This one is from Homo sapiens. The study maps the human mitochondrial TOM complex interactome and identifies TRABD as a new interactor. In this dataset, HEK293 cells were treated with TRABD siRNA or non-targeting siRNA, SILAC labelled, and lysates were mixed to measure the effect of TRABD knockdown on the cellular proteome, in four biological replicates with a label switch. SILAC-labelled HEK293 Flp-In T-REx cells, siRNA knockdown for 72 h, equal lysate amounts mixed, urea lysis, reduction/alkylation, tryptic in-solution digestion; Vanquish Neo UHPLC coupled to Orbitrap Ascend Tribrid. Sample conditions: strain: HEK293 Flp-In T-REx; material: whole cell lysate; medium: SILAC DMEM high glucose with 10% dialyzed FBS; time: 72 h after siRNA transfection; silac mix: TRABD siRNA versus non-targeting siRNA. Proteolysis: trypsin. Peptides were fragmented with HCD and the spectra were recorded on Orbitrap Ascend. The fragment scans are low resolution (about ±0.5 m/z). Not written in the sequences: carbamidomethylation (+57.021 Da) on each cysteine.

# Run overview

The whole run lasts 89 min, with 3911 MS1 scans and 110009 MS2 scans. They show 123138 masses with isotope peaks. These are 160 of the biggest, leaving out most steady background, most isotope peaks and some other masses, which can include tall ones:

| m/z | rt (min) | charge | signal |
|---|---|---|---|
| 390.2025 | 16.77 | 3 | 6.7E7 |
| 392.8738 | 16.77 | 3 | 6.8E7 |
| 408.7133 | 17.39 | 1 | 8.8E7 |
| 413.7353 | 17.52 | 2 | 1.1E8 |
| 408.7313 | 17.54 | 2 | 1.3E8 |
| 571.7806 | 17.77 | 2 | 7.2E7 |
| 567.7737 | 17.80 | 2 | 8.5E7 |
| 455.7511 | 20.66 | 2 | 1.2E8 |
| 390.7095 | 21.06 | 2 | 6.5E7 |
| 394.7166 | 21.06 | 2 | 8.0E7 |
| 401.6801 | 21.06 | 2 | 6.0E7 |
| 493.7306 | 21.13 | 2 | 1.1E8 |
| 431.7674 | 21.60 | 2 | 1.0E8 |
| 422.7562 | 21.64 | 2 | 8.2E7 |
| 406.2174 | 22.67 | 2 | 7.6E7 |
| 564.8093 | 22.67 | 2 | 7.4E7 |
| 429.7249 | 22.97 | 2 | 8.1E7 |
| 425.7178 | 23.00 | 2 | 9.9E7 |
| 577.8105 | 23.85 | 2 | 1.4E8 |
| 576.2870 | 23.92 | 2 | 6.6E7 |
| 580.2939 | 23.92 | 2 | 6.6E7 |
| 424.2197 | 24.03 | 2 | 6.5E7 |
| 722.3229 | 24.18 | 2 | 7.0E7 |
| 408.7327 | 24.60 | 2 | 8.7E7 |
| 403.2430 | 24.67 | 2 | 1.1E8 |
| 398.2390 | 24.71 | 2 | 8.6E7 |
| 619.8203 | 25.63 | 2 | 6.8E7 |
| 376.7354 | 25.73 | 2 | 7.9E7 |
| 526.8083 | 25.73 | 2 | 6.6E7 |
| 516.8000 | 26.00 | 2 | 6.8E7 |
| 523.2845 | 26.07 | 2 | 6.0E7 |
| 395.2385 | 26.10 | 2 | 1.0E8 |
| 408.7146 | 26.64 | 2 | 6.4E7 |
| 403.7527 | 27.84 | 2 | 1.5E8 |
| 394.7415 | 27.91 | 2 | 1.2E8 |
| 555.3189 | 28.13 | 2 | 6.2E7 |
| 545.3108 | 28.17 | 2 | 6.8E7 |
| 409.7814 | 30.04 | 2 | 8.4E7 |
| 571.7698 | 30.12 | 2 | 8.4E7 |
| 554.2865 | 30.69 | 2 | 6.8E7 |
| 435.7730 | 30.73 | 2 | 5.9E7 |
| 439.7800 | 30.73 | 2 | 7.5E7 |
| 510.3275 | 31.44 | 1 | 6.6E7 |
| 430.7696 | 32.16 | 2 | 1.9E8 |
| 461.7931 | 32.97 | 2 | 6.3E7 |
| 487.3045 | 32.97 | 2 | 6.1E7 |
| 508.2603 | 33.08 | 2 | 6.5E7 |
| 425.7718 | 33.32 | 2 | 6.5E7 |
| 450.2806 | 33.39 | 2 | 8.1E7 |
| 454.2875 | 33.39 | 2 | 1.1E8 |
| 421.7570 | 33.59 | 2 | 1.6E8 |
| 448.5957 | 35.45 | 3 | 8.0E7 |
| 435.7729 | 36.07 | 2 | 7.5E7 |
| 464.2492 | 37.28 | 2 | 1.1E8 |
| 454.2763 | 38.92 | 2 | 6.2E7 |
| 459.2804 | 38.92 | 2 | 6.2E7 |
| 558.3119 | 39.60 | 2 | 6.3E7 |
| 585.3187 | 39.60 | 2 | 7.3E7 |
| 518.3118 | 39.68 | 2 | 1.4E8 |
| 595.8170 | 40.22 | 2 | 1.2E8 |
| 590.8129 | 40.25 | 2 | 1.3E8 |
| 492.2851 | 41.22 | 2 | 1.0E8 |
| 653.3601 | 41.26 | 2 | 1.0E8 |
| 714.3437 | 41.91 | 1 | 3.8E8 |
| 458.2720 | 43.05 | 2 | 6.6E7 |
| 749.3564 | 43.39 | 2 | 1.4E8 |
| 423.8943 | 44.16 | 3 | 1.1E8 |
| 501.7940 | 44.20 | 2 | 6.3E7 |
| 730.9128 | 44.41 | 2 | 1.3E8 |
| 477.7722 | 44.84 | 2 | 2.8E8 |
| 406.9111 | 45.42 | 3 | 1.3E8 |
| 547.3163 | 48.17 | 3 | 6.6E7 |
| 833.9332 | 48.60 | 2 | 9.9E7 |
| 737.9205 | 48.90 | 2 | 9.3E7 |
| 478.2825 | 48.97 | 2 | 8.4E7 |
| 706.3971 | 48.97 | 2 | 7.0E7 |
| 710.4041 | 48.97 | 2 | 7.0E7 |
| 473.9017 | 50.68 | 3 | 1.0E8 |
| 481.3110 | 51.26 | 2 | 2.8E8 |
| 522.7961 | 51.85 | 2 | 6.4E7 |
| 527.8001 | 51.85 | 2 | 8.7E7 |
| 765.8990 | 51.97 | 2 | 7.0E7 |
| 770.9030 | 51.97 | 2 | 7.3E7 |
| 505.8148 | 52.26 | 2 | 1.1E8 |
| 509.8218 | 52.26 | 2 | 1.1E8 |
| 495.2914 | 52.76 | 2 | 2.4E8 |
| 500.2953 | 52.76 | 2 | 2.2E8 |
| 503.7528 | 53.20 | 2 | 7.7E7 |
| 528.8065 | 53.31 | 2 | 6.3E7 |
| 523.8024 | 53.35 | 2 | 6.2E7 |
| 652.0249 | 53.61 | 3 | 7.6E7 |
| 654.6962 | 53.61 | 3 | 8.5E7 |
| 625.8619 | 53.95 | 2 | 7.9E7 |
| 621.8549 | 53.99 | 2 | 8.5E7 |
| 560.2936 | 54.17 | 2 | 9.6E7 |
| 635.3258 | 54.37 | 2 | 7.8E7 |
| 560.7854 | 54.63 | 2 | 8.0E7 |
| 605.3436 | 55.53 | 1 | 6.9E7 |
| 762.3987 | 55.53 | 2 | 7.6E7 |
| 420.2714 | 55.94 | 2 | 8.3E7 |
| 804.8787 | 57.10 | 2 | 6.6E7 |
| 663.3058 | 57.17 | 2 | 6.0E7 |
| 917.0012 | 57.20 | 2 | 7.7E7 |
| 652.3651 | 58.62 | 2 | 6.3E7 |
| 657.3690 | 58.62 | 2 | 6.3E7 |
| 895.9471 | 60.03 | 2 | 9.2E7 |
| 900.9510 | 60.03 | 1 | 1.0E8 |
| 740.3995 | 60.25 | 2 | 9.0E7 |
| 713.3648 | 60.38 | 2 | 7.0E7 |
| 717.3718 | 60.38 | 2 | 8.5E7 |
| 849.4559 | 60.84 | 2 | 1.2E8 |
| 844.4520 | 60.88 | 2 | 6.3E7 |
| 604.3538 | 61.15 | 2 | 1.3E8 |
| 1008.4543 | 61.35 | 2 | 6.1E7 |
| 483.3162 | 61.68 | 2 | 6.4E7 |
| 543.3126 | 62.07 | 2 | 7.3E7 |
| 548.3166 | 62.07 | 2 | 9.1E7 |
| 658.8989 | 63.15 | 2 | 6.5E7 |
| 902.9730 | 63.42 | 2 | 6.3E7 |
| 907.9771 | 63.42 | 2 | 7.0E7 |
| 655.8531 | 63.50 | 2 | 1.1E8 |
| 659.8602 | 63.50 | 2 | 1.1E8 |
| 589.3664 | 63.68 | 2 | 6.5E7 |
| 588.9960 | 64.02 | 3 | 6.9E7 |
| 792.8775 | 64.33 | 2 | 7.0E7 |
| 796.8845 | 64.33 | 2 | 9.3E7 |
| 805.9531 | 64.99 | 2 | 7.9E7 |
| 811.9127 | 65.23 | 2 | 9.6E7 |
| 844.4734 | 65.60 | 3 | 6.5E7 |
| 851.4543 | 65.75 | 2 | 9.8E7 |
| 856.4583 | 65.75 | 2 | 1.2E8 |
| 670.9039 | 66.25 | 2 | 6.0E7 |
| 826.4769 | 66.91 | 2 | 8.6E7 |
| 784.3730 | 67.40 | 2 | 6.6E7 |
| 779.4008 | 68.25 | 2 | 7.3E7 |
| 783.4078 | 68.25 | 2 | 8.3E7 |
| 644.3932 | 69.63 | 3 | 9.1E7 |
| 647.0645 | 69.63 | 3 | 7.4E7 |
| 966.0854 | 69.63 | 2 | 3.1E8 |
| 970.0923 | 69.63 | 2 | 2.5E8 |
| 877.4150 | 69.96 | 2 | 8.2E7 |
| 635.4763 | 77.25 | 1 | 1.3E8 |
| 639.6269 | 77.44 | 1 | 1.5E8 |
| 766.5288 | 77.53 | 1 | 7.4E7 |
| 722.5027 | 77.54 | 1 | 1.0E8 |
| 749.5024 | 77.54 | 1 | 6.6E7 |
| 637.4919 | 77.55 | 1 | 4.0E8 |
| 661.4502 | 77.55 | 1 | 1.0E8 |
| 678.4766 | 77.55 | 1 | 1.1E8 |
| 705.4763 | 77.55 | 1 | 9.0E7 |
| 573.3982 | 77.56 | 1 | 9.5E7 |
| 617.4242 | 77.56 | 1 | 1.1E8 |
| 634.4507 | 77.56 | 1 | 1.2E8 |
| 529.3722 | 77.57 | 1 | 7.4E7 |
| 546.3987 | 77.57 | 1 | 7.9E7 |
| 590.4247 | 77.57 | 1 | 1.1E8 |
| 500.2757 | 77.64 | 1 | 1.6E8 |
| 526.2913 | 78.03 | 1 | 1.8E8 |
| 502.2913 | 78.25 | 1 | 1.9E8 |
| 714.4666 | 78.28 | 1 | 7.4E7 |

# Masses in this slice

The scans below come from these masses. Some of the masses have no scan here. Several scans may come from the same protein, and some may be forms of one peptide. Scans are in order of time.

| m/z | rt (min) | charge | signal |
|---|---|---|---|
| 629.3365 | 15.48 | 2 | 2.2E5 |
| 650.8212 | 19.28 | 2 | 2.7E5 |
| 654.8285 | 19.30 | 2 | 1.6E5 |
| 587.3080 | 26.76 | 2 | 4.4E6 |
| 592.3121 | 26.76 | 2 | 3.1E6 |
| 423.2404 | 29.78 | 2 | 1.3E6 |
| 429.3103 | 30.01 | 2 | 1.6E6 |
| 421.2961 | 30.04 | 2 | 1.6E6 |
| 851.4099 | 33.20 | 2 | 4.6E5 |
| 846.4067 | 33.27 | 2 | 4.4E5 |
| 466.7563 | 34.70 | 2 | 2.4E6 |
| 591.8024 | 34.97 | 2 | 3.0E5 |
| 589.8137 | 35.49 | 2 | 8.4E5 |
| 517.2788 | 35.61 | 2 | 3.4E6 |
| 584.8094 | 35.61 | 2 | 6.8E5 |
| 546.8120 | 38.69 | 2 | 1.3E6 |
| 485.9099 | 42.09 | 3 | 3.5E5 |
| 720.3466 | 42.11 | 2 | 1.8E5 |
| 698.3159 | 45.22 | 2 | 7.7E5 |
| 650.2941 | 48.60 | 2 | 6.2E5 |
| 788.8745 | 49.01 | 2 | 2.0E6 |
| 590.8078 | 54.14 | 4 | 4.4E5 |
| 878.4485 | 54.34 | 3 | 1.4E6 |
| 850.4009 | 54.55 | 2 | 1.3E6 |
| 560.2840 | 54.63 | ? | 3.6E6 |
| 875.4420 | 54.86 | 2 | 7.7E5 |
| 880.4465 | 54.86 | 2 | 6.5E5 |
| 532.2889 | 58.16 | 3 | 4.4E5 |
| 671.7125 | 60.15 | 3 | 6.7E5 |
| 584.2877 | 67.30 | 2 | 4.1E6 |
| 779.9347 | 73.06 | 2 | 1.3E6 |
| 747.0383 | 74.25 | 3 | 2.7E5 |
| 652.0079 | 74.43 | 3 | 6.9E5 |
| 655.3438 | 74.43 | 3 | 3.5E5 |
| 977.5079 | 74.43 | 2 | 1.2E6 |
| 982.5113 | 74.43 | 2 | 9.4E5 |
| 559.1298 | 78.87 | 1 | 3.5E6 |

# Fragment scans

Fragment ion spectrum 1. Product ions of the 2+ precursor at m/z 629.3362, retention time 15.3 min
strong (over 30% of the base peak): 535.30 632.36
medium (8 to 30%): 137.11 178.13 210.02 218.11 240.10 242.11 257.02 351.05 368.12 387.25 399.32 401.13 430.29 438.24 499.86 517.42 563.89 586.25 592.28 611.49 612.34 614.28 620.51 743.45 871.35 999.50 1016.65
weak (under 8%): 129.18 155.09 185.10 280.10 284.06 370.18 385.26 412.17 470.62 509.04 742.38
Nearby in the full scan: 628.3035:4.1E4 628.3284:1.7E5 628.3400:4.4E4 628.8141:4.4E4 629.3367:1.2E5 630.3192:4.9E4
Candidate peptides:
  IQQQQPPPGEK(+8.01) | 99%
Source protein: Valine--tRNA ligase (VARS1, P26640)
Peak annotations: 137.11 y1-H2O; 155.09 y1; 242.11 b2; 284.06 y2; 370.18 b3; 438.24 y4; 499.86 y9-H2O++; 509.04 y9++; 535.30 y5; 563.89 y10-H2O++; 614.28 y6-H2O; 620.51 prec-H2O++; 632.36 y6; 742.38 y7-H2O; 743.45 y7-NH3; 871.35 y8-NH3; 999.50 y9-NH3; 1016.65 y9

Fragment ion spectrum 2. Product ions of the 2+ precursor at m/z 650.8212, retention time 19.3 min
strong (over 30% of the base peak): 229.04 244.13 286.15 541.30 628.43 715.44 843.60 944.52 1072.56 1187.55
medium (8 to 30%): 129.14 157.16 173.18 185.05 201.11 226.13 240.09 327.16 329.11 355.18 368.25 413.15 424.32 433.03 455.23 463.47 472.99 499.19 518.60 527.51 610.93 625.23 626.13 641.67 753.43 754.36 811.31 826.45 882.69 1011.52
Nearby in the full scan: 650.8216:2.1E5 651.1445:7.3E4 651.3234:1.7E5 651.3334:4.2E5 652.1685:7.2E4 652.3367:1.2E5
Candidate peptides:
  IDGATQSSPAEPK | 99%
Source protein: Leucine-rich repeat flightless-interacting protein 1 (LRRFIP1, Q32MZ4)
Peak annotations: 129.14 y1-H2O; 201.11 a2; 226.13 y2-H2O; 229.04 b2; 244.13 y2; 286.15 b3; 329.11 a4; 355.18 y3-H2O; 472.99 y9++; 541.30 y5; 628.43 y6; 641.67 prec-H2O++; 715.44 y7; 826.45 y8-NH3; 843.60 y8; 944.52 y9; 1072.56 y11; 1187.55 y12

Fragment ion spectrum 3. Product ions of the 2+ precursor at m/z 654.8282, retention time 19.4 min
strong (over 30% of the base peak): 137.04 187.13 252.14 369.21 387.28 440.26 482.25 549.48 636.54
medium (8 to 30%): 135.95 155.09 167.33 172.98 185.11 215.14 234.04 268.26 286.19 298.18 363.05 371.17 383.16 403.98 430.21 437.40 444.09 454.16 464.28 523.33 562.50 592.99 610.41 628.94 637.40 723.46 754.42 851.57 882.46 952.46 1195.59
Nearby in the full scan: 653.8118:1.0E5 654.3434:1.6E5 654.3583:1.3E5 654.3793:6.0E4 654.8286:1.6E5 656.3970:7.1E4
Compared with scan 2, the neutral mass is about 8.01 Da heavier. Shared peaks include scan 2's b3. Shifted by that mass: that scan's y2 to 252.14, y5 to 549.48, y6 to 636.54, y7 to 723.46, y8 to 851.57.
Candidate peptides:
  IDGATQSSPAEPK(+8.01) | 99%
Source protein: Leucine-rich repeat flightless-interacting protein 1 (LRRFIP1, Q32MZ4)
Peak annotations: 137.04 y1-H2O; 155.09 y1; 252.14 y2; 268.26 b3-H2O; 286.19 b3; 430.21 a5; 440.26 b5-H2O; 549.48 y5; 636.54 y6; 637.40 y6 iso1; 723.46 y7; 851.57 y8; 952.46 y9; 1195.59 y12

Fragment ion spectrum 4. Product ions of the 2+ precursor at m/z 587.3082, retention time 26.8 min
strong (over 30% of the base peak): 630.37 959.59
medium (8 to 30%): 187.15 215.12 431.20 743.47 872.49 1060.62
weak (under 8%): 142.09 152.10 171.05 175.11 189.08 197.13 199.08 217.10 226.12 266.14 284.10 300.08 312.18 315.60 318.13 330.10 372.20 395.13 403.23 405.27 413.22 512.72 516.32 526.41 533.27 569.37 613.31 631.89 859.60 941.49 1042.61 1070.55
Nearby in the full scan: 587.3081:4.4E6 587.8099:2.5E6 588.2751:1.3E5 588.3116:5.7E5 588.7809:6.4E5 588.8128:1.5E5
Candidate peptides:
  ITSEIPQTER | 99%
Source protein: SAP domain-containing ribonucleoprotein (SARNP, P82979)
Peak annotations: 175.11 y1; 187.15 a2; 197.13 b2-H2O; 215.12 b2; 284.10 b3-H2O; 403.23 a4; 405.27 y3; 413.22 b4-H2O; 431.20 b4; 533.27 y4; 630.37 y5; 743.47 y6; 872.49 y7; 941.49 y8-H2O; 959.59 y8; 1060.62 y9

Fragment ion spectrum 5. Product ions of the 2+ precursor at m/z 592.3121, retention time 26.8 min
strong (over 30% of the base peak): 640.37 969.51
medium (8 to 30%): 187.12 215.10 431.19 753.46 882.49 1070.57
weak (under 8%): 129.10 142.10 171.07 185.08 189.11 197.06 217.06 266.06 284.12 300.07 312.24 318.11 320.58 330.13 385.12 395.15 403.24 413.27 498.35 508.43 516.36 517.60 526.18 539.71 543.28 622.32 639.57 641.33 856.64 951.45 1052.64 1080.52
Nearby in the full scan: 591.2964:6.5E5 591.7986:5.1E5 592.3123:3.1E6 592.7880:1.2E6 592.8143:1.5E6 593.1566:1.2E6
Compared with scan 4, the neutral mass is about 10.01 Da heavier. Recurring here: that scan's b2 and b4. Moved by the same mass: scan 4's y1 to 185.08, y4 to 543.28, y5 to 640.37, y6 to 753.46, y7 to 882.49.
Candidate peptides:
  ITSEIPQTER(+10.01) | 99%
Source protein: SAP domain-containing ribonucleoprotein (SARNP, P82979)
Peak annotations: 185.08 y1; 187.12 a2; 197.06 b2-H2O; 215.10 b2; 284.12 b3-H2O; 320.58 y5++; 403.24 a4; 413.27 b4-H2O; 431.19 b4; 516.36 a5; 543.28 y4; 622.32 y5-H2O; 640.37 y5; 641.33 b6; 753.46 y6; 882.49 y7; 951.45 y8-H2O; 969.51 y8; 1052.64 y9-H2O; 1070.57 y9

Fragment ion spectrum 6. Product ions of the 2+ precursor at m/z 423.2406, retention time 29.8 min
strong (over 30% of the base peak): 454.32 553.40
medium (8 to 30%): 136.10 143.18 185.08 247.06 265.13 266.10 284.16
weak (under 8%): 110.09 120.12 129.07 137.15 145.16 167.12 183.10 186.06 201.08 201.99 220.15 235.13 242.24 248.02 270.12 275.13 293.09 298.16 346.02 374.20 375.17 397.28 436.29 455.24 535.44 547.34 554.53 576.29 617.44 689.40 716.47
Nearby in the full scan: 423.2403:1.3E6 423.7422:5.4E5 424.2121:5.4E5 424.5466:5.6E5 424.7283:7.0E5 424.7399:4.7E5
Candidate peptides:
  EYVGIVR(+10.01) | 99%
Source protein: H/ACA ribonucleoprotein complex subunit DKC1 (DKC1, O60832)
Peak annotations: 136.10 imm(Y); 167.12 y1-H2O; 185.08 y1; 265.13 a2; 275.13 b2-H2O; 284.16 y2; 293.09 b2; 374.20 b3-H2O; 397.28 y3; 436.29 y4-H2O; 454.32 y4; 455.24 y4 iso1; 553.40 y5; 554.53 y5 iso1; 716.47 y6

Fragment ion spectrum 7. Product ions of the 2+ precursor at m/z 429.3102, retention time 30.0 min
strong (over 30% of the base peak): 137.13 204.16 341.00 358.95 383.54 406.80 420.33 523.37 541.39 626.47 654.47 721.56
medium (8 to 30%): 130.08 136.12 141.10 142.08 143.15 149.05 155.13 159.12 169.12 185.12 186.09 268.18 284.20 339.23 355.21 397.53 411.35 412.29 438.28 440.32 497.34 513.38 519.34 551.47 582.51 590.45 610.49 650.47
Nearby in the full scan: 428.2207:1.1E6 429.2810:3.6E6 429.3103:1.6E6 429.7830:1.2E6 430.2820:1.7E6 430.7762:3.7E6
Candidate peptides:
  K(+8.01)AVLVALK(+8.01) | 90%
Source protein: Valine--tRNA ligase (VARS1, P26640)
Peak annotations: 137.13 y1-H2O; 155.13 y1; 268.18 y2; 339.23 y3; 438.28 y4; 519.34 b5; 551.47 y5; 590.45 b6; 650.47 y6; 721.56 y7

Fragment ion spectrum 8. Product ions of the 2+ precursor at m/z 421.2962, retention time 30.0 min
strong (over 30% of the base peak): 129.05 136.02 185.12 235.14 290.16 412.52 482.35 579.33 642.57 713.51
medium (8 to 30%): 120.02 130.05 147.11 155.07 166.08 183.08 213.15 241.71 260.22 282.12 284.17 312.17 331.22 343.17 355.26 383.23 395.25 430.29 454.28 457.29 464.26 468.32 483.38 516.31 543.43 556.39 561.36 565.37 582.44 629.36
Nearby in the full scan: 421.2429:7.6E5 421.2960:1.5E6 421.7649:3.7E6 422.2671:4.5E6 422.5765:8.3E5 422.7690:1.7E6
Candidate peptides:
  KAVLVALK | 99%
Source protein: Valine--tRNA ligase (VARS1, P26640)
Peak annotations: 129.05 y1-H2O; 147.11 y1; 183.08 b2-NH3; 260.22 y2; 282.12 b3-NH3; 331.22 y3; 395.25 b4-NH3; 412.52 prec-H2O++; 430.29 y4; 543.43 y5; 565.37 b6-NH3; 582.44 b6; 642.57 y6; 713.51 y7

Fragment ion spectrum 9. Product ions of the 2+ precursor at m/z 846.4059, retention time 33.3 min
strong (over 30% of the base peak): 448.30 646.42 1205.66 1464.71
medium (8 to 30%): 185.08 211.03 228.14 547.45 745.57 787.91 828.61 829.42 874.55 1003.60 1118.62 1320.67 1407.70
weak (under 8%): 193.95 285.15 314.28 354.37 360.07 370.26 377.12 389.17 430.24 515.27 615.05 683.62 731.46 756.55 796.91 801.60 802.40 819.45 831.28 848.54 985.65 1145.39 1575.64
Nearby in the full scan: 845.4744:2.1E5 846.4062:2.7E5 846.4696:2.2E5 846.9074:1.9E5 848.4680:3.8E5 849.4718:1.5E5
Candidate peptides:
  VQGSDSDEEVVVATTR | 99%
Source protein: Valine--tRNA ligase (VARS1, P26640)
Peak annotations: 211.03 b2-NH3; 228.14 b2; 285.15 b3; 354.37 b4-H2O; 377.12 y3; 430.24 y4-H2O; 448.30 y4; 547.45 y5; 646.42 y6; 745.57 y7; 787.91 y15-H2O++; 796.91 y15++; 874.55 y8; 985.65 y9-H2O; 1003.60 y9; 1118.62 y10; 1145.39 b11; 1205.66 y11; 1320.67 y12; 1407.70 y13; 1464.71 y14; 1575.64 y15-NH3

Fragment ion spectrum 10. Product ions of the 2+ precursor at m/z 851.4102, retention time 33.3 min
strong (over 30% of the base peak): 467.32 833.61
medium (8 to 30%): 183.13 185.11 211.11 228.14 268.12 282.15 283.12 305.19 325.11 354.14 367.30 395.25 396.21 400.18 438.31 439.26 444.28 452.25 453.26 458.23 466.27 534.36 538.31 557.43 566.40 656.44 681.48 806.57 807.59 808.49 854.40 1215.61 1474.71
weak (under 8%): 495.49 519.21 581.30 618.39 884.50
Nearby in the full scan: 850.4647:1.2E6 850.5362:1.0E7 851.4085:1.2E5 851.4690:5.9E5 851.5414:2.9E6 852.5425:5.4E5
Against scan 9, this peptide measures about 10.01 Da heavier. Recurring here: that scan's b2. Shifted by that mass: scan 9's y4 to 458.23, y5 to 557.43, y6 to 656.44, y8 to 884.50, y11 to 1215.61.
Candidate peptides:
  VQGSDSDEEVVVATTR(+10.01) | 90%
Source protein: Valine--tRNA ligase (VARS1, P26640)
Peak annotations: 185.11 y1; 211.11 b2-NH3; 228.14 b2; 268.12 b3-NH3; 354.14 b4-H2O; 458.23 y4; 557.43 y5; 656.44 y6; 884.50 y8; 1215.61 y11; 1474.71 y14

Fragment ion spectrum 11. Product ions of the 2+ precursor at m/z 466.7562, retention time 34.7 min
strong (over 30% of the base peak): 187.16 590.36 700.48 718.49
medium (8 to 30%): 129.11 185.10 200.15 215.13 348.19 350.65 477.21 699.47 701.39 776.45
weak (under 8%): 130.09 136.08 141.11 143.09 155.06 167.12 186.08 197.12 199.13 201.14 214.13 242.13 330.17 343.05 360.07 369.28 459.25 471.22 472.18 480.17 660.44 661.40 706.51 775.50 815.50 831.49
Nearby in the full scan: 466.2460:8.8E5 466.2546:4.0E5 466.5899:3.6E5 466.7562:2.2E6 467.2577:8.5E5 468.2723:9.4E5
Candidate peptides:
  TLQLEYR(+10.01) | 99%
Source protein: Copine-1 (CPNE1, Q99829)
Peak annotations: 136.08 imm(Y); 167.12 y1-H2O; 185.10 y1; 187.16 a2; 197.12 b2-H2O; 215.13 b2; 330.17 y2-H2O; 343.05 b3; 348.19 y2; 350.65 y5-H2O++; 459.25 y3-H2O; 477.21 y3; 590.36 y4; 718.49 y5; 831.49 y6

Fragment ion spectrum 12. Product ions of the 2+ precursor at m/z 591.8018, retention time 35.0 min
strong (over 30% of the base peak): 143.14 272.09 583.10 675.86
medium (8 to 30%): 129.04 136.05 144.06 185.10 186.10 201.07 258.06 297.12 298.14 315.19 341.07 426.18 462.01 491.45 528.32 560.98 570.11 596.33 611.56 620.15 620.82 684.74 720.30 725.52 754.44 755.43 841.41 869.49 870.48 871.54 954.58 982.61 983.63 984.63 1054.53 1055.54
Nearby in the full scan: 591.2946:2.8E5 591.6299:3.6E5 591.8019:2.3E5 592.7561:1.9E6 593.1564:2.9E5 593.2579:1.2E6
Candidate peptides:
  EAADAELGQLR(+10.01) | 99%
Source protein: Golgin subfamily A member 3 (GOLGA3, Q08378)
Peak annotations: 185.10 y1; 201.07 b2; 272.09 b3; 426.18 y3; 583.10 prec-H2O++; 596.33 y5; 725.52 y6; 982.61 y9

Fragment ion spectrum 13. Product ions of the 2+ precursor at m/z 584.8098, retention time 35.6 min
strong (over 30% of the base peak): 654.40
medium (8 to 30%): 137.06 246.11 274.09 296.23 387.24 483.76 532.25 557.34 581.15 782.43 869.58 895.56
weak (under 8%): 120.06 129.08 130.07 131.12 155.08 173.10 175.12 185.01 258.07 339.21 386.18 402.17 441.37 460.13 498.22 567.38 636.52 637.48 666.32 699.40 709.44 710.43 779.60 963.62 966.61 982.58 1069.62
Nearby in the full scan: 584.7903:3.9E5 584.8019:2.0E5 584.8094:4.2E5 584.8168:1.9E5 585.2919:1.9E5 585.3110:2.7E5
Candidate peptides:
  ICLQPPPTSR | 99%
Source protein: Valine--tRNA ligase (VARS1, P26640)
Peak annotations: 175.12 y1; 246.11 a2; 274.09 b2; 387.24 b3; 498.22 b4-NH3; 557.34 y5; 636.52 y6-H2O; 654.40 y6; 709.44 b6; 782.43 y7; 895.56 y8; 966.61 a9

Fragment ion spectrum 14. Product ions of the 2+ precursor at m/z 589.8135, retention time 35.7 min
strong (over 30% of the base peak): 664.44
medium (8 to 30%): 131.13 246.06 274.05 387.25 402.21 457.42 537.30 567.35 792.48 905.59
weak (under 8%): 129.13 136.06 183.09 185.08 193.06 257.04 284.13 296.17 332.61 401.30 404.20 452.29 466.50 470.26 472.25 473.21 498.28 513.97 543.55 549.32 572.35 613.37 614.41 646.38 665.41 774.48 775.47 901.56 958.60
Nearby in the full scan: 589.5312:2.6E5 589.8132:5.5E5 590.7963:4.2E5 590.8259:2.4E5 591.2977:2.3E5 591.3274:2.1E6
Against scan 13, the neutral mass is about 10.01 Da heavier. The peaks in common include scan 13's b2 and b3. Moved by the same mass: scan 13's y1 to 185.08, y5 to 567.35, y6 to 664.44, y7 to 792.48, y8 to 905.59.
Candidate peptides:
  ICLQPPPTSR(+10.01) | 99%
Source protein: Valine--tRNA ligase (VARS1, P26640)
Peak annotations: 185.08 y1; 246.06 a2; 274.05 b2; 284.13 y5++; 387.25 b3; 452.29 y4-H2O; 470.26 y4; 498.28 b4-NH3; 549.32 y5-H2O; 567.35 y5; 646.38 y6-H2O; 664.44 y6; 665.41 y6 iso1; 774.48 y7-H2O; 775.47 y7-NH3; 792.48 y7; 905.59 y8

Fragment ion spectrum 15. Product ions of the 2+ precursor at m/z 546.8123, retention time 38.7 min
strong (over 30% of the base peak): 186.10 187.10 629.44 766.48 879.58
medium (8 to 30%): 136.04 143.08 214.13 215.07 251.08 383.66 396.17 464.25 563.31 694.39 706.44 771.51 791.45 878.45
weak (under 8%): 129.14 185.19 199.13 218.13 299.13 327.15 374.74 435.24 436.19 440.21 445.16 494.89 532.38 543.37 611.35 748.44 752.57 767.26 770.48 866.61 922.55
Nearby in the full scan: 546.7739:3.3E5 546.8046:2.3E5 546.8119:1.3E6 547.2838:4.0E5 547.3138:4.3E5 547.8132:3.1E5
Candidate peptides:
  NVIHPFLSR(+10.01) | 99%
Source protein: Valine--tRNA ligase (VARS1, P26640)
Peak annotations: 185.19 y1; 186.10 a2; 214.13 b2; 299.13 a3; 327.15 b3; 374.74 y6-H2O++; 383.66 y6++; 440.21 y7++; 464.25 b4; 532.38 y4; 543.37 b5-H2O; 611.35 y5-H2O; 629.44 y5; 748.44 y6-H2O; 766.48 y6; 879.58 y7

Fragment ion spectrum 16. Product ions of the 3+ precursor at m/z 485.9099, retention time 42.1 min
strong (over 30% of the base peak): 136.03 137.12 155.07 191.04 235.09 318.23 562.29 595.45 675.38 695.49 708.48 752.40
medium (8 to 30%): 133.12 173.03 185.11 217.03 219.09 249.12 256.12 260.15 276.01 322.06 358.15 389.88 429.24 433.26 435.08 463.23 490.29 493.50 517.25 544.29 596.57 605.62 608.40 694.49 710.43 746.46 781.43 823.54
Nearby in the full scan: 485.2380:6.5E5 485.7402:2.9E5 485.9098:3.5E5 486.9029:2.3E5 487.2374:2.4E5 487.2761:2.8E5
Candidate peptides:
  TDK(+8.01)LDEALEDYK(+8.01) | 99%
Source protein: Tetratricopeptide repeat protein 1 (TTC1, Q99614)
Peak annotations: 136.03 imm(Y); 155.07 y1; 217.03 b2; 318.23 y2; 429.24 y7-H2O++; 433.26 y3; 544.29 y4-H2O; 562.29 y4; 675.38 y5; 710.43 b6; 746.46 y6; 781.43 b7

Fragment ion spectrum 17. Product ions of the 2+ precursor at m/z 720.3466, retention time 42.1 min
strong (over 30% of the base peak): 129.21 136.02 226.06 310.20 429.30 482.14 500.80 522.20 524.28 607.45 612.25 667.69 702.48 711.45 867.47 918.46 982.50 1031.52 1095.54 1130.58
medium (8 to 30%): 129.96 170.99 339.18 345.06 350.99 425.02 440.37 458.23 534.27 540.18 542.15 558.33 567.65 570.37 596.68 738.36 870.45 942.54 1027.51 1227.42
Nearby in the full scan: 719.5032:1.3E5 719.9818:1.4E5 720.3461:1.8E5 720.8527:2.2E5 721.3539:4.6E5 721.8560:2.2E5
Candidate peptides:
  TDKLDEALEDYK | 99%
Source protein: Tetratricopeptide repeat protein 1 (TTC1, Q99614)
Peak annotations: 129.21 y1-H2O; 136.02 imm(Y); 310.20 y2; 345.06 b3; 440.37 b4-H2O; 458.23 b4; 612.25 y10++; 702.48 b6; 711.45 prec-H2O++; 738.36 y6; 867.47 y7; 982.50 y8; 1095.54 y9; 1130.58 b10

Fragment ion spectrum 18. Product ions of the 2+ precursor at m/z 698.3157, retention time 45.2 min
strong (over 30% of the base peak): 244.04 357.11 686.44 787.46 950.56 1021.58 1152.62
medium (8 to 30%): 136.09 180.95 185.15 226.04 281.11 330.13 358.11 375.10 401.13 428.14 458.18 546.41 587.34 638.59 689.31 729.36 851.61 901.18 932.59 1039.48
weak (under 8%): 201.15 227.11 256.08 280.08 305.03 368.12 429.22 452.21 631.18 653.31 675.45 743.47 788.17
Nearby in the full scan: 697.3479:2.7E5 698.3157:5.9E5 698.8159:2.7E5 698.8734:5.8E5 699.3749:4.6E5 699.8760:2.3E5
Candidate peptides:
  ENMAYTVECLR(+10.01) | 99%
Source protein: Cytochrome b-c1 complex subunit 2, mitochondrial (UQCRC2, P22695)
Peak annotations: 136.09 imm(Y); 185.15 y1; 226.04 b2-H2O; 244.04 b2; 357.11 b3-H2O; 375.10 b3; 428.14 b4-H2O; 458.18 y3; 587.34 y4; 686.44 y5; 689.31 prec-H2O++; 787.46 y6; 932.59 y7-H2O; 950.56 y7; 1021.58 y8; 1152.62 y9

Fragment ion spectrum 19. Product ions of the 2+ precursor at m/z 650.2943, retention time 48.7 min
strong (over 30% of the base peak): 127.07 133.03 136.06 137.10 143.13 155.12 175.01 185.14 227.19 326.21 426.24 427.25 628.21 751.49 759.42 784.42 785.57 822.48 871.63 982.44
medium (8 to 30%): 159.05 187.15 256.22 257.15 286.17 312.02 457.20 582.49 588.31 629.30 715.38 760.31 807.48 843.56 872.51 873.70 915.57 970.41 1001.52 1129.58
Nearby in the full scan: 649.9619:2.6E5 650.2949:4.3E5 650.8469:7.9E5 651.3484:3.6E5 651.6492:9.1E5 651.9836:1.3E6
Candidate peptides:
  FGLCAYMSQGR(+10.01) | 99%
Source protein: Valine--tRNA ligase (VARS1, P26640)
Peak annotations: 136.06 imm(Y); 185.14 y1; 187.15 b2-H2O; 457.20 y4; 588.31 y5; 751.49 y6; 822.48 y7; 843.56 b7; 982.44 y8

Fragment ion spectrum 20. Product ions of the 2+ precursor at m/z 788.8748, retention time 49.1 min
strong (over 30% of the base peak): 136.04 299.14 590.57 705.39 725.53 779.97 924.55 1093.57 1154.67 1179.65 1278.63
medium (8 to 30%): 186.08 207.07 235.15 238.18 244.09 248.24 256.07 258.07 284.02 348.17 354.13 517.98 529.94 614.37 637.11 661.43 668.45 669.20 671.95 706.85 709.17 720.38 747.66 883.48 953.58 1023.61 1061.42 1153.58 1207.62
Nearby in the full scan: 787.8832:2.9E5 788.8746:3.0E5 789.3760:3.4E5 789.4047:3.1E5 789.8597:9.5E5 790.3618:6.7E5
Candidate peptides:
  NALANPLYCPDYR(+10.01) | 99%
Source protein: Cytochrome b-c1 complex subunit 2, mitochondrial (UQCRC2, P22695)
Peak annotations: 136.04 imm(Y); 186.08 b2; 299.14 b3; 348.17 y2; 720.38 y5; 779.97 prec-H2O++; 883.48 y6; 1093.57 y8; 1207.62 y9; 1278.63 y10

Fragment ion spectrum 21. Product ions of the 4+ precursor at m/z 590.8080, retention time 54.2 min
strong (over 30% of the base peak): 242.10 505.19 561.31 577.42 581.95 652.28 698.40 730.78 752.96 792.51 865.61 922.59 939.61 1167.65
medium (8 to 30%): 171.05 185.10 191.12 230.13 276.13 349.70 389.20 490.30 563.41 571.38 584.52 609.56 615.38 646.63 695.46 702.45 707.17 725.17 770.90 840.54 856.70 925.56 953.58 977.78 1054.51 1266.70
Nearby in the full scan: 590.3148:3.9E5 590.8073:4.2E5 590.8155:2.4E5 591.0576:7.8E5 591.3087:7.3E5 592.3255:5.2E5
Candidate peptides:
  AVAFQNPQTHVIENLHAAAYR(+10.01) | 99%
Source protein: Cytochrome b-c1 complex subunit 2, mitochondrial (UQCRC2, P22695)
Peak annotations: 171.05 b2; 185.10 y1; 242.10 b3; 349.70 y6++; 389.20 b4; 490.30 y4; 561.31 y5; 577.42 y15+++; 584.52 y10++; 615.38 y16+++; 698.40 y6; 702.45 y12++; 707.17 y18+++; 730.78 y19+++; 752.96 y13++; 865.61 y15++; 922.59 y16++; 925.56 y8; 1054.51 y9; 1167.65 y10; 1266.70 y11

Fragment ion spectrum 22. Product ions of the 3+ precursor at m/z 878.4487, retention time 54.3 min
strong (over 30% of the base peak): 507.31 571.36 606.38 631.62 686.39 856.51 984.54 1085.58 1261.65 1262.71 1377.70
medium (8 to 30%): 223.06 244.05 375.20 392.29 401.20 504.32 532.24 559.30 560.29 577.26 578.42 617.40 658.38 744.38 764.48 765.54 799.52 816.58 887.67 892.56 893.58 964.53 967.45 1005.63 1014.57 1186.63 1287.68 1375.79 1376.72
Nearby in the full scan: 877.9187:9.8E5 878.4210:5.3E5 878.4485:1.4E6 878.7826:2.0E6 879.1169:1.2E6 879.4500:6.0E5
Candidate peptides:
  VDK(+8.01)GVVPLAGTDGETTTQGLDGLSER(+10.01) | 99%
Source protein: Fructose-bisphosphate aldolase C (ALDOC, P09972)
Peak annotations: 401.20 y3; 507.31 b5; 571.36 y5; 606.38 b6; 686.39 y6; 799.52 y7 or b8-NH3; 816.58 b8; 856.51 y8; 887.67 b9; 967.45 y9-NH3; 984.54 y9; 1005.63 y20-H2O++; 1014.57 y20++; 1085.58 y10; 1186.63 y11; 1287.68 y12

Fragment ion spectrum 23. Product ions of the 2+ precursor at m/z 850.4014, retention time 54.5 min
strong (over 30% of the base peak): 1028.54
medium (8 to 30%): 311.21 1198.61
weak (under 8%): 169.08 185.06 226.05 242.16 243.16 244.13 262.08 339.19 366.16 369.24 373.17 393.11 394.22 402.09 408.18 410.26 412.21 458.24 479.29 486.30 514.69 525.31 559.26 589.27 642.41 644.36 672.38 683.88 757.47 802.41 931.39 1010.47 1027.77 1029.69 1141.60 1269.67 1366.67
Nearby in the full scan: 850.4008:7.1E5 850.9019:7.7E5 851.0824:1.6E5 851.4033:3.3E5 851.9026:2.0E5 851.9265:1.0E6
Candidate peptides:
  ADFPAGIPECGTDALR(+10.01) | 99%
Source protein: Valine--tRNA ligase (VARS1, P26640)
Peak annotations: 169.08 b2-H2O; 185.06 y1; 369.24 y3; 514.69 y9++; 559.26 b6; 642.41 y6; 644.36 a7; 672.38 b7; 683.88 y13++; 757.47 y14++; 802.41 y7; 931.39 y8; 1010.47 y9-H2O; 1028.54 y9; 1029.69 y9 iso1; 1141.60 y10; 1198.61 y11; 1269.67 y12; 1366.67 y13

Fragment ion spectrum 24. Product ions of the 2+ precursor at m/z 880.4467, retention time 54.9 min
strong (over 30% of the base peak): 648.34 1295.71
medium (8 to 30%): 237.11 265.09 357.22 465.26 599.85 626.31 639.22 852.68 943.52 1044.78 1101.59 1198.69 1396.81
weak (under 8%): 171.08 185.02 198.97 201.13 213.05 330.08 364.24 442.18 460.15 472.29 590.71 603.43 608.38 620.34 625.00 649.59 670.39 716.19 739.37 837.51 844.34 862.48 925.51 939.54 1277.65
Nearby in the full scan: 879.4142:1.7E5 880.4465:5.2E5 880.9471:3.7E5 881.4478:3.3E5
Candidate peptides:
  TYVTPPGTGFLPGDTAR(+10.01) | 99%
Source protein: tRNA N6-adenosine threonylcarbamoyltransferase (OSGEP, Q9NPF4)
Peak annotations: 185.02 y1; 237.11 a2; 265.09 b2; 357.22 y3; 364.24 b3; 465.26 b4; 472.29 y4; 599.85 y12++; 608.38 y6-H2O; 626.31 y6; 648.34 y13++; 739.37 y7; 925.51 y9-H2O; 943.52 y9; 1101.59 y11; 1198.69 y12; 1277.65 y13-H2O; 1295.71 y13; 1396.81 y14

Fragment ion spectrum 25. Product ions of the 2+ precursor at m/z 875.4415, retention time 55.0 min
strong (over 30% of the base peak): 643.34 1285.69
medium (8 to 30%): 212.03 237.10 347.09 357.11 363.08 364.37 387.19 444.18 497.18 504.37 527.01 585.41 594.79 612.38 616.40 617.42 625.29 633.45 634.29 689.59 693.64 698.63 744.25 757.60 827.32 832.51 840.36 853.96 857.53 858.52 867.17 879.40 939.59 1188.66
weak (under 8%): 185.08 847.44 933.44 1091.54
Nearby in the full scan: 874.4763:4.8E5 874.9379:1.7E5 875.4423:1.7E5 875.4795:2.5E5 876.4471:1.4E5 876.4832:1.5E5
Against scan 24, this peptide measures about 10.01 Da lighter. Shared peaks include scan 24's b3. Shifted by that mass, divided by the ion's charge: that scan's y6 to 616.40, y9 to 933.44, y11 to 1091.54, y12 to 1188.66, y12++ to 594.79.
Candidate peptides:
  TYVTPPGTGFLPGDTAR | 90%
Source protein: tRNA N6-adenosine threonylcarbamoyltransferase (OSGEP, Q9NPF4)
Peak annotations: 237.10 a2; 364.37 b3; 444.18 y4-H2O; 594.79 y12++; 616.40 y6; 617.42 y6 iso1; 643.34 y13++; 933.44 y9; 1091.54 y11; 1188.66 y12; 1285.69 y13

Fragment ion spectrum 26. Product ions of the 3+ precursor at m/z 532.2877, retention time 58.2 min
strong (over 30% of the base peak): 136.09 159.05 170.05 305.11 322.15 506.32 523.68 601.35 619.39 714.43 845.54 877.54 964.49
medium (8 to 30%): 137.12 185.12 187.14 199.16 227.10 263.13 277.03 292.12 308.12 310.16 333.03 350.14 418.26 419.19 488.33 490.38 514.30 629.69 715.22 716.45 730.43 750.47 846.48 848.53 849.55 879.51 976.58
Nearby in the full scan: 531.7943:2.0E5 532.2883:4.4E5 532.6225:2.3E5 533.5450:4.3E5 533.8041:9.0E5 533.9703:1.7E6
Candidate peptides:
  IR(+10.01)PLPEEMLSYAR(+10.01) | 99%
Source protein: Exosome complex component 10 (EXOSC10, Q01780)
Peak annotations: 136.09 imm(Y); 185.12 y1; 263.13 b2-NH3; 310.16 y5++; 419.19 y3; 488.33 y4-H2O; 490.38 b4; 506.32 y4; 619.39 y5; 716.45 b6; 750.47 y6; 845.54 b7; 846.48 b7 iso1; 879.51 y7; 976.58 b8

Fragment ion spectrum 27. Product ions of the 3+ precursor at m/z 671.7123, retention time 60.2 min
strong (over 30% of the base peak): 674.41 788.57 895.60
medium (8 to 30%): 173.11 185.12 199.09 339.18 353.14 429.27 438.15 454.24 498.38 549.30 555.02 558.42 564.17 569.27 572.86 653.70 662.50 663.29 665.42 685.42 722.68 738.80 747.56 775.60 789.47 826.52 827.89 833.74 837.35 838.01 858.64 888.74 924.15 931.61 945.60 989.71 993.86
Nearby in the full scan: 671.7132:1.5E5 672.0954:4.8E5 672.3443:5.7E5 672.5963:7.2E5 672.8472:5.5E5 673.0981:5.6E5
Candidate peptides:
  SK(+8.01)DVVEPLLR(+10.01)PQWYVR(+10.01) | 99%
Source protein: Valine--tRNA ligase (VARS1, P26640)
Peak annotations: 185.12 y1; 339.18 b3; 429.27 y3-H2O; 438.15 b4; 569.27 y8++ or b10-H2O++; 674.41 y10++; 738.80 y11++; 788.57 y12++; 838.01 y13++; 858.64 y6; 895.60 y14++; 989.71 b9

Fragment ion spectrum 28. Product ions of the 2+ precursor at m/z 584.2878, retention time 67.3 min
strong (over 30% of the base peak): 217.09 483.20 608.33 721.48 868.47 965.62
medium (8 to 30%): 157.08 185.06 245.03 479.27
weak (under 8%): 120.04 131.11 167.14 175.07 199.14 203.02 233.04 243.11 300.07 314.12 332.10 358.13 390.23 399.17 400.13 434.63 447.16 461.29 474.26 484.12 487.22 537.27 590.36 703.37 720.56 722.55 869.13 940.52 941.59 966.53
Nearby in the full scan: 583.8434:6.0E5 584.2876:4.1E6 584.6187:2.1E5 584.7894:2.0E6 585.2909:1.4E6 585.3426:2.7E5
Candidate peptides:
  SDPFLEFFR(+10.01) | 99%
Source protein: Copine-1 (CPNE1, Q99829)
Peak annotations: 120.04 imm(F); 167.14 y1-H2O; 175.07 a2; 185.06 y1 or b2-H2O; 203.02 b2; 300.07 b3; 314.12 y2-H2O; 332.10 y2; 447.16 b4; 461.29 y3-H2O; 479.27 y3; 483.20 y7++; 590.36 y4-H2O; 608.33 y4; 703.37 y5-H2O; 721.48 y5; 722.55 y5 iso1; 868.47 y6; 965.62 y7; 966.53 y7 iso1

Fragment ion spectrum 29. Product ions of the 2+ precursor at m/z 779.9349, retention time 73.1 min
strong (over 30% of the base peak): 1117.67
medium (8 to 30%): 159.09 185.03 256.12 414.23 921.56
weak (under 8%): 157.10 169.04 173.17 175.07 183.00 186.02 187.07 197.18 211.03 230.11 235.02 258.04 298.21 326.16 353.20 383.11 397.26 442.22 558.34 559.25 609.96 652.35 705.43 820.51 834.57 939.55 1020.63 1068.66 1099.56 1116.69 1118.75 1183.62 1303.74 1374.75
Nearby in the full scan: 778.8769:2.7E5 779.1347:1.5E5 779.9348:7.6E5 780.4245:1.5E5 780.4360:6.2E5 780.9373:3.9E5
Candidate peptides:
  IAAWPVSEFFLIR(+10.01) | 99%
Source protein: Dolichyldiphosphatase 1 (DOLPP1, Q86YN1)
Peak annotations: 157.10 a2; 159.09 imm(W); 185.03 y1 or b2; 256.12 b3; 298.21 y2; 414.23 a4; 442.22 b4; 558.34 y4; 559.25 y9++; 652.35 y10++; 705.43 y5; 834.57 y6; 921.56 y7; 1020.63 y8; 1099.56 y9-H2O; 1117.67 y9; 1118.75 y9 iso1; 1303.74 y10

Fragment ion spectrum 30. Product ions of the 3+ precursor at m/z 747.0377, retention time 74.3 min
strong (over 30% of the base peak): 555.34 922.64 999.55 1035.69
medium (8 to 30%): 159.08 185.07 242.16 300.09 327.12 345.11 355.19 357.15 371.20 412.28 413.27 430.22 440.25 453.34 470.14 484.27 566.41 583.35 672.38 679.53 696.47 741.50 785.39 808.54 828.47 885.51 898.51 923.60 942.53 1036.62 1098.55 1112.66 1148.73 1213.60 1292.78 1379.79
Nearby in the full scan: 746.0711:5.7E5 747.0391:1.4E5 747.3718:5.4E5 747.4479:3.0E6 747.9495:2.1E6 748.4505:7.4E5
Candidate peptides:
  SDPLCVLLQDVGGGSWAELGR(+10.01) | 99%
Source protein: Copine-1 (CPNE1, Q99829)
Peak annotations: 159.08 imm(W); 185.07 b2-H2O or y1; 242.16 y2; 300.09 b3; 355.19 y3; 371.20 y6++; 413.27 b4; 484.27 y4; 555.34 y5; 672.38 b6; 741.50 y6; 785.39 b7; 828.47 y7; 885.51 y8; 898.51 b8; 942.53 y9; 999.55 y10 or b19++; 1098.55 y11; 1213.60 y12

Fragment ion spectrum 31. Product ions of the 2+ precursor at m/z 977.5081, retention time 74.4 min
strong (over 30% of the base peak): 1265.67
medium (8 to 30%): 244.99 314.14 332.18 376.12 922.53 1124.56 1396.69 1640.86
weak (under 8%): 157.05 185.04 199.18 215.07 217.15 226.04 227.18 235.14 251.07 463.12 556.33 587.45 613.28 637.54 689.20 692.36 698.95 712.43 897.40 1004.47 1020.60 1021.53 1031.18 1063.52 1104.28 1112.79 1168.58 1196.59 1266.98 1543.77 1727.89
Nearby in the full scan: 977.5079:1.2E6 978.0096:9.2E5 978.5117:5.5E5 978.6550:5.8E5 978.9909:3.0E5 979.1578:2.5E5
Candidate peptides:
  LLSPFMPFVTEELFQR | 99%
Source protein: Valine--tRNA ligase (VARS1, P26640)
Peak annotations: 157.05 y1-H2O; 199.18 a2; 227.18 b2; 314.14 b3; 692.36 y5; 698.95 y11++; 922.53 y7; 1021.53 y8; 1168.58 y9; 1265.67 y10; 1396.69 y11; 1543.77 y12; 1640.86 y13; 1727.89 y14

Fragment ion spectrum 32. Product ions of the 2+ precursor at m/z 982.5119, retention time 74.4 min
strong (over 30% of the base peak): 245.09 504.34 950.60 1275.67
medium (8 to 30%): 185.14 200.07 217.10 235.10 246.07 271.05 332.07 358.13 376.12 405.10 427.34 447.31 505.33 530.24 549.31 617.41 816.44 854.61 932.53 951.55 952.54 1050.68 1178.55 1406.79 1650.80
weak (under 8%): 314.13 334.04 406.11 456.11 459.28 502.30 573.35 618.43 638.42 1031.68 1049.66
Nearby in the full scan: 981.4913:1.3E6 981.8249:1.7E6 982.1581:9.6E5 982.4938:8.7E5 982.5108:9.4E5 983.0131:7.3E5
Compared with scan 31, this peptide measures about 10.01 Da heavier. Recurring here: that scan's b3. Moved by the same mass: that scan's y7 to 932.53, y8 to 1031.68, y9 to 1178.55, y10 to 1275.67, y11 to 1406.79.
Candidate peptides:
  LLSPFMPFVTEELFQR(+10.01) | 99%
Source protein: Valine--tRNA ligase (VARS1, P26640)
Peak annotations: 185.14 y1; 314.13 b3; 530.24 a5; 573.35 y4; 638.42 y10++; 932.53 y7; 1031.68 y8; 1178.55 y9; 1275.67 y10; 1406.79 y11; 1650.80 y13

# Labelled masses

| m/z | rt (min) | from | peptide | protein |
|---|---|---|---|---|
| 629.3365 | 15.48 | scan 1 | IQQQQPPPGEK(+8.01) | VARS1 |
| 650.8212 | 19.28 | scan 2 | IDGATQSSPAEPK | LRRFIP1 |
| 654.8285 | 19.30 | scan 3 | IDGATQSSPAEPK(+8.01) | LRRFIP1 |
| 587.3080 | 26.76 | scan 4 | ITSEIPQTER | SARNP |
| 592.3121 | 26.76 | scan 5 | ITSEIPQTER(+10.01) | SARNP |
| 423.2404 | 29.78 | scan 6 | EYVGIVR(+10.01) | DKC1 |
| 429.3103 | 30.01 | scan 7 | K(+8.01)AVLVALK(+8.01) | VARS1 |
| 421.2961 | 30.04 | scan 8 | KAVLVALK | VARS1 |
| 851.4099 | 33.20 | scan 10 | VQGSDSDEEVVVATTR(+10.01) | VARS1 |
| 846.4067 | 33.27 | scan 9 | VQGSDSDEEVVVATTR | VARS1 |
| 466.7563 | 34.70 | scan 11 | TLQLEYR(+10.01) | CPNE1 |
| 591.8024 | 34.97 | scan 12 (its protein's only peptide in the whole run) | EAADAELGQLR(+10.01) | GOLGA3 (rests on one peptide) |
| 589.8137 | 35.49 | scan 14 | ICLQPPPTSR(+10.01) | VARS1 |
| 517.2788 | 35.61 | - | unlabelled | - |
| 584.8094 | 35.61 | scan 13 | ICLQPPPTSR | VARS1 |
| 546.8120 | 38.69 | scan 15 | NVIHPFLSR(+10.01) | VARS1 |
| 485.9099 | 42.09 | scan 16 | TDK(+8.01)LDEALEDYK(+8.01) | TTC1 |
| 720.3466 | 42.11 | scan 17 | TDKLDEALEDYK | TTC1 |
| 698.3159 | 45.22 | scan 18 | ENMAYTVECLR(+10.01) | UQCRC2 |
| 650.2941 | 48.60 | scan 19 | FGLCAYMSQGR(+10.01) | VARS1 |
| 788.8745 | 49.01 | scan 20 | NALANPLYCPDYR(+10.01) | UQCRC2 |
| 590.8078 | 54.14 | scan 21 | AVAFQNPQTHVIENLHAAAYR(+10.01) | UQCRC2 |
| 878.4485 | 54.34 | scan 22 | VDK(+8.01)GVVPLAGTDGETTTQGLDGLSER(+10.01) | ALDOC |
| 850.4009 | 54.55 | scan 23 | ADFPAGIPECGTDALR(+10.01) | VARS1 |
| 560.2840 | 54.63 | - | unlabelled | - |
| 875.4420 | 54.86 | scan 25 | TYVTPPGTGFLPGDTAR | OSGEP |
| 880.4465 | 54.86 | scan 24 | TYVTPPGTGFLPGDTAR(+10.01) | OSGEP |
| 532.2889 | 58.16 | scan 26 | IR(+10.01)PLPEEMLSYAR(+10.01) | EXOSC10 |
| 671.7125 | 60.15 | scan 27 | SK(+8.01)DVVEPLLR(+10.01)PQWYVR(+10.01) | VARS1 |
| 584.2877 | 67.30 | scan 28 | SDPFLEFFR(+10.01) | CPNE1 |
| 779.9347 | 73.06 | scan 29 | IAAWPVSEFFLIR(+10.01) | DOLPP1 |
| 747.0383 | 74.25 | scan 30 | SDPLCVLLQDVGGGSWAELGR(+10.01) | CPNE1 |
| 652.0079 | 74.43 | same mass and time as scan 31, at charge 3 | LLSPFMPFVTEELFQR | VARS1 |
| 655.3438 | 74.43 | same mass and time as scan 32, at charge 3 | LLSPFMPFVTEELFQR(+10.01) | VARS1 |
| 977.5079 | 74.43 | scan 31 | LLSPFMPFVTEELFQR | VARS1 |
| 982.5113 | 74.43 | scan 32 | LLSPFMPFVTEELFQR(+10.01) | VARS1 |
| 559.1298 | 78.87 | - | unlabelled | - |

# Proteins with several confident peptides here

- Scans 1, 7, 8, 9, 10, 13, 14, 15, 19, 23, 27, 31 and 32: 9 peptides of Valine--tRNA ligase (VARS1, P26640). These scans cover residues 40-49, 253-263, 522-537, 563-571, 638-645, 666-681, 908-934 and 1059-1074 of its 1264 residues.
- Scans 11, 28 and 30: 3 peptides of Copine-1 (CPNE1, Q99829). These scans cover residues 26-46, 61-67 and 158-166 of its 537 residues.
- Scans 18, 20 and 21: 3 peptides of Cytochrome b-c1 complex subunit 2, mitochondrial (UQCRC2, P22695). These scans cover residues 117-127 and 163-196 of its 453 residues.